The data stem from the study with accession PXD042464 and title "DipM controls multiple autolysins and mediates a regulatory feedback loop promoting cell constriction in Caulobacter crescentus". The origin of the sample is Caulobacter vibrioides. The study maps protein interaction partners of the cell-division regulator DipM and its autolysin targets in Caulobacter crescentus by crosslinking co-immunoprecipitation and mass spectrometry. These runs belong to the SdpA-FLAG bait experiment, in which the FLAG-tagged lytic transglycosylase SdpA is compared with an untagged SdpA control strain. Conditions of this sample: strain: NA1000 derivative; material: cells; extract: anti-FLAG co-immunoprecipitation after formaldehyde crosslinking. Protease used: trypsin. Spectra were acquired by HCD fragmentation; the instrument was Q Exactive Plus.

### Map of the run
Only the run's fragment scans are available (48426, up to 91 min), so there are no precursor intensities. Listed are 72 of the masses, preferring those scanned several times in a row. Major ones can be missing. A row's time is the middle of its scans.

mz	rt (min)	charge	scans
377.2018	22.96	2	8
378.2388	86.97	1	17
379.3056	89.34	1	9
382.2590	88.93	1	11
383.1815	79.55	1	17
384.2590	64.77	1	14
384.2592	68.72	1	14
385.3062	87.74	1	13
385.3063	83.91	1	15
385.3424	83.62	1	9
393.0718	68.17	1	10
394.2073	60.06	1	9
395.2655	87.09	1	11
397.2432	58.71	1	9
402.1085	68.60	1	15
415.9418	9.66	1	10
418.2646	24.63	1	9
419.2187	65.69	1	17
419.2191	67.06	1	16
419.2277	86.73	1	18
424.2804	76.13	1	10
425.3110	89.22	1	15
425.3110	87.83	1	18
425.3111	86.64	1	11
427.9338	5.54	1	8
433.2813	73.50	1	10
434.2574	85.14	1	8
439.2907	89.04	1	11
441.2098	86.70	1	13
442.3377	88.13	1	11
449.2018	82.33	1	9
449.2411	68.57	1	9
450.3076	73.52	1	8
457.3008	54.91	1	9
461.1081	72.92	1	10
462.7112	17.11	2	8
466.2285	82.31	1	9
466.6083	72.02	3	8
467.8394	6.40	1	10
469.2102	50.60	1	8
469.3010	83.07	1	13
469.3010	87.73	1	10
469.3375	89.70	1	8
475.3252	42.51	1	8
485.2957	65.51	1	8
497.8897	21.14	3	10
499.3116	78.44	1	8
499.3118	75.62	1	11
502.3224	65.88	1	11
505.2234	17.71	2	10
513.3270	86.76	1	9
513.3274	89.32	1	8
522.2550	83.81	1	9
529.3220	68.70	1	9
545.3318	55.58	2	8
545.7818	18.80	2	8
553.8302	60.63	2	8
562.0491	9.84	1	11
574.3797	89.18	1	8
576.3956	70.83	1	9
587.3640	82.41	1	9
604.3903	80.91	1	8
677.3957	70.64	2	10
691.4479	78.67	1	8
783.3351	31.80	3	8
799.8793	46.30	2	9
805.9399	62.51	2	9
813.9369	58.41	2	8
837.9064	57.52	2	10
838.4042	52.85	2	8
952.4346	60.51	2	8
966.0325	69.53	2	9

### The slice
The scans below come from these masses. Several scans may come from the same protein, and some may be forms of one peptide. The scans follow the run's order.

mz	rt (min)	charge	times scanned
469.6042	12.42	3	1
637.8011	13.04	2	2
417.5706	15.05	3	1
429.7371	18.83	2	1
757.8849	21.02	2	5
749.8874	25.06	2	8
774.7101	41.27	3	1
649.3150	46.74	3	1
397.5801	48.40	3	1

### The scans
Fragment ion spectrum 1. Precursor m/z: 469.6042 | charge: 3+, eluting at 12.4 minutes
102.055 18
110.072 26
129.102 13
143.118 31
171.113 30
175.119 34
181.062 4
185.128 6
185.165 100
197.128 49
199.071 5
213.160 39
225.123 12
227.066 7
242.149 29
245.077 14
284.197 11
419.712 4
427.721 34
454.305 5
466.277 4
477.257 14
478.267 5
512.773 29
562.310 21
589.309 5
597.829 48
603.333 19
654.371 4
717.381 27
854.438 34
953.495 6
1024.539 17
Peak labels: 175.119 is y1; 466.277 is y3; 603.333 is y4; 717.381 is y5; 854.438 is y6; 427.721 is y6^2; 953.495 is y7; 477.257 is y7^2; 1024.539 is y8; 512.773 is y8^2; 562.310 is y9^2; 597.829 is y10^2; 654.371 is y11^2; 213.160 is b2; 284.197 is b3; 454.305 is b5; 589.309 is y10-17^2; 185.165 is a2; 143.118 is internal AV-28; 171.113 is internal AV; 185.128 is internal LA; 242.149 is internal AVA; 110.072 is imm(H)
Leading candidate: VLAVAVHNHYKR (confident)
From: ATP-dependent Clp protease ATP-binding subunit ClpX (clpX, B8GX14)

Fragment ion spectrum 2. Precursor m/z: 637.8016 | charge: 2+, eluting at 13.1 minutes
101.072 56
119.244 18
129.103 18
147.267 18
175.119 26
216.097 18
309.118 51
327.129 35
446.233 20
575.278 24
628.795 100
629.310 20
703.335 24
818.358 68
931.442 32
Peak labels: 175.119 is y1; 446.233 is y4; 575.278 is y5; 703.335 is y6; 818.358 is y7; 931.442 is y8; 216.097 is b2; 327.129 is b3-17; 101.072 is a1; 628.795 is precursor-18^2
Leading candidate: QSQLDQEAAER (confident)
From: RNA polymerase EcfG family sigma factor sigT (sigT, A0A0H3CDS0)

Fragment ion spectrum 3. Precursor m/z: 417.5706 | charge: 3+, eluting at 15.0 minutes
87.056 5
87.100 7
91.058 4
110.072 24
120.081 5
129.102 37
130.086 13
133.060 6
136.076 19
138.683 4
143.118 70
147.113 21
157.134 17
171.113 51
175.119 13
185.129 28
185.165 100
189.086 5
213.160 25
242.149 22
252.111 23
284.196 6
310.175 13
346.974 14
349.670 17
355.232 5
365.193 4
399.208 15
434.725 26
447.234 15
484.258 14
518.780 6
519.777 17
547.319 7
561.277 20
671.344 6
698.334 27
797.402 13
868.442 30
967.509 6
Relative to scan 1, the neutral mass is about 156.10 Da lighter. Shared peaks include that scan's b2 and b3. Moved by the same mass, divided by the ion's charge: scan 1's y3 to 310.175 (y2 here), y4 to 447.234 (y3 here), y5 to 561.277 (y4 here), y6 to 698.334 (y5 here), y6^2 to 349.670 (y5^2 here).
Peak labels: 147.113 is y1; 310.175 is y2; 447.234 is y3; 561.277 is y4; 698.334 is y5; 349.670 is y5^2; 797.402 is y6; 399.208 is y6^2; 868.442 is y7; 434.725 is y7^2; 967.509 is y8; 484.258 is y8^2; 519.777 is y9^2; 213.160 is b2; 284.196 is b3; 129.102 is y1-18; 130.086 is y1-17; 185.165 is a2; 143.118 is internal AV-28; 157.134 is internal LA-28; 171.113 is internal AV; 185.129 is internal LA; 242.149 is internal AVA; 252.111 is internal HN; 355.232 is internal LAVA; 87.056 is imm(N); 110.072 is imm(H); 136.076 is imm(Y)
Leading candidate: VLAVAVHNHYK (confident)
From: ATP-dependent Clp protease ATP-binding subunit ClpX (clpX, B8GX14)

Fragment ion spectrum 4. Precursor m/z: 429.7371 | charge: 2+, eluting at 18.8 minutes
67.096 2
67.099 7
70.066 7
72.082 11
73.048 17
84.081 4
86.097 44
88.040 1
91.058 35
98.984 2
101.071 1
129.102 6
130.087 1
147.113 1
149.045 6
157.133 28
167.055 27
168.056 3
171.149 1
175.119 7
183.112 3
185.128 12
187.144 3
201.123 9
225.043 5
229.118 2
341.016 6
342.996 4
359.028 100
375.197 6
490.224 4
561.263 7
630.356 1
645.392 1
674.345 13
Peak labels: 175.119 is y1; 375.197 is y3; 490.224 is y4; 561.263 is y5; 674.345 is y6; 185.128 is b2; 157.133 is a2; 86.097 is imm(L/I); 88.040 is imm(D)
Leading candidate: AILADAER (confident)
From: RNA polymerase EcfG family sigma factor sigT (sigT, A0A0H3CDS0)

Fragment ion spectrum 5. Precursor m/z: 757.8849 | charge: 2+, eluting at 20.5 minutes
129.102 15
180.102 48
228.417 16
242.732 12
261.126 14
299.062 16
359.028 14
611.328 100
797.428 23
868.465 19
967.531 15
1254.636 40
Peak labels: 611.328 is y6; 797.428 is y8; 868.465 is y9; 967.531 is y10; 1254.636 is y13; 261.126 is b2
Leading candidate: IM[Oxidation]EGTVASVPPQGGR (fairly confident)
From: ATP-dependent Clp protease ATP-binding subunit ClpX (clpX, B8GX14)

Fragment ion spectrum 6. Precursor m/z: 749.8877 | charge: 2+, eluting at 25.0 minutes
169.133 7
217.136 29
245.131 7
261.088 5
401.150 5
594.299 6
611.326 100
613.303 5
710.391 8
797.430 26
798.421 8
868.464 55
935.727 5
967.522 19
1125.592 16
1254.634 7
Against scan 5, this peptide measures about 15.99 Da lighter. The peaks in common include that scan's y6, y8, y9, y10 and y13. Shifted by that mass: that scan's b2 to 245.131.
Peak labels: 611.326 is y6; 710.391 is y7; 797.430 is y8; 868.464 is y9; 967.522 is y10; 1125.592 is y12; 1254.634 is y13; 245.131 is b2; 594.299 is y6-17; 613.303 is b6-18; 217.136 is a2; 261.088 is internal ME
Leading candidate: IMEGTVASVPPQGGR (confident)
From: ATP-dependent Clp protease ATP-binding subunit ClpX (clpX, B8GX14)

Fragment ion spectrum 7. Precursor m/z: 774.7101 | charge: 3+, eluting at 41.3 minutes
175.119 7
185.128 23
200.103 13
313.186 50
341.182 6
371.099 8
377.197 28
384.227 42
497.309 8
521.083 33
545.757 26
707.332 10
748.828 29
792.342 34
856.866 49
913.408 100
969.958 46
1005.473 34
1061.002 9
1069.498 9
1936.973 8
Peak labels: 175.119 is y1; 377.197 is y3; 545.757 is y11^2; 748.828 is y15^2; 792.342 is y16^2; 856.866 is y17^2; 913.408 is y18^2; 969.958 is y19^2; 1005.473 is y20^2; 1069.498 is y21^2; 185.128 is b2; 313.186 is b3; 384.227 is b4; 497.309 is b5; 1061.002 is y21-17^2; 200.103 is internal QA
Leading candidate: ALQAILESGAYDRDGAAAGDAMR (fairly confident)
From: RNA polymerase EcfG family sigma factor sigT (sigT, A0A0H3CDS0)

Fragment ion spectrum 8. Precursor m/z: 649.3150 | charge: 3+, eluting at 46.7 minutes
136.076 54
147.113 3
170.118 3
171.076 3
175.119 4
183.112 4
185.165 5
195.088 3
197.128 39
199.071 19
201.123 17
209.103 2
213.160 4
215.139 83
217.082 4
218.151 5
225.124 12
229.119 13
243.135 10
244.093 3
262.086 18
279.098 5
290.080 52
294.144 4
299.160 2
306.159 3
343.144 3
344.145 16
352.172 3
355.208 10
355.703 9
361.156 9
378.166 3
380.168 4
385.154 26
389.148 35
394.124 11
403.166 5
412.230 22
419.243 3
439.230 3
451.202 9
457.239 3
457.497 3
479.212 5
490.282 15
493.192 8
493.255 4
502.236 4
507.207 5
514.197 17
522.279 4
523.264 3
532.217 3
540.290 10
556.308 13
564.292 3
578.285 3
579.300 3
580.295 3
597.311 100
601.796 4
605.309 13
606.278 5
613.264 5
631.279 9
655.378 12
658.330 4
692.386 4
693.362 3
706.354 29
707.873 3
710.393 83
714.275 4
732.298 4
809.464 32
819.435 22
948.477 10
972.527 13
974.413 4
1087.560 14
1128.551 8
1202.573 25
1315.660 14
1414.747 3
Peak labels: 147.113 is y1; 218.151 is y2; 355.208 is y3; 412.230 is y4; 540.290 is y5; 597.311 is y6; 299.160 is y6^2; 710.393 is y7; 355.703 is y7^2; 809.464 is y8; 972.527 is y9; 1087.560 is y10; 1202.573 is y11; 601.796 is y11^2; 1315.660 is y12; 658.330 is y12^2; 1414.747 is y13; 707.873 is y13^2; 243.135 is b2; 403.166 is b3; 532.217 is b4; 631.279 is b5; 974.413 is b8; 201.123 is y2-17; 523.264 is y5-17; 693.362 is y7-17; 225.124 is b2-18; 385.154 is b3-18; 514.197 is b4-18; 613.264 is b5-18; 215.139 is a2; 185.165 is internal VL-28; 195.088 is internal GH; 209.103 is internal HA; 213.160 is internal VL; 229.119 is internal EV; 262.086 is internal C[Carbamidomethyl]E-28; 279.098 is internal DY; 290.080 is internal C[Carbamidomethyl]E; 344.145 is internal LDD; 378.166 is internal DYV; 380.168 is internal GQGH; 389.148 is internal C[Carbamidomethyl]EV; 394.124 is internal DDY; 493.192 is internal DDYV; 502.236 is internal IC[Carbamidomethyl]EV; 507.207 is internal LDDY; 136.076 is imm(Y)
Leading candidate: EIC[Carbamidomethyl]EVLDDYVIGQGHAK (confident)
From: ATP-dependent Clp protease ATP-binding subunit ClpX (clpX, B8GX14)
Further peaks fit a co-eluting peptide: KNDVVVTDQELTDAIMR (3+), giving 175.119 is y1; 306.159 is y2; 419.243 is y3; 457.239 is b4; 490.282 is y4; 556.308 is b5; 605.309 is y5; 655.378 is b6; 706.354 is y6; 819.435 is y7; 1128.551 is b10

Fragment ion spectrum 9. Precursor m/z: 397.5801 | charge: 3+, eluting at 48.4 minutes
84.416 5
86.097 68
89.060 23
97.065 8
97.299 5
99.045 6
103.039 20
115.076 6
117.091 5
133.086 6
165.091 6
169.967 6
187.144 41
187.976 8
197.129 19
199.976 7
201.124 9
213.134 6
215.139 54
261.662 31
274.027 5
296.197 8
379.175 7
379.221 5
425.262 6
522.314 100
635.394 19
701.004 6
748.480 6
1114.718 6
Peak labels: 425.262 is y3; 213.134 is y3^2; 522.314 is y4; 261.662 is y4^2; 635.394 is y5; 748.480 is y6; 215.139 is a2; 201.124 is internal VT; 86.097 is imm(L/I)
Leading candidate: ELVTLIPHLR (fairly confident)
From: RNA polymerase EcfG family sigma factor sigT (sigT, A0A0H3CDS0)

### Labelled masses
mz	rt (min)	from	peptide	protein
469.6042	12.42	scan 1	VLAVAVHNHYKR	clpX
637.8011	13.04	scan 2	QSQLDQEAAER	sigT
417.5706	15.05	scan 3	VLAVAVHNHYK	clpX
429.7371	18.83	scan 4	AILADAER	sigT
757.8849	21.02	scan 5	IM[Oxidation]EGTVASVPPQGGR	clpX
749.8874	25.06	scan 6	IMEGTVASVPPQGGR	clpX
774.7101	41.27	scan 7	ALQAILESGAYDRDGAAAGDAMR	sigT
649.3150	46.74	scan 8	EIC[Carbamidomethyl]EVLDDYVIGQGHAK	clpX
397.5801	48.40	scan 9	ELVTLIPHLR	sigT

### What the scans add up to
- Scans 1, 3, 5, 6 and 8: 4 peptides of ATP-dependent Clp protease ATP-binding subunit ClpX (clpX, B8GX14). These scans cover residues 68-84, 86-97 and 213-227 of its 420 residues.
- Scans 2, 4, 7 and 9: 4 peptides of RNA polymerase EcfG family sigma factor sigT (sigT, A0A0H3CDS0). These scans cover residues 22-31, 90-100 and 166-196 of its 201 residues.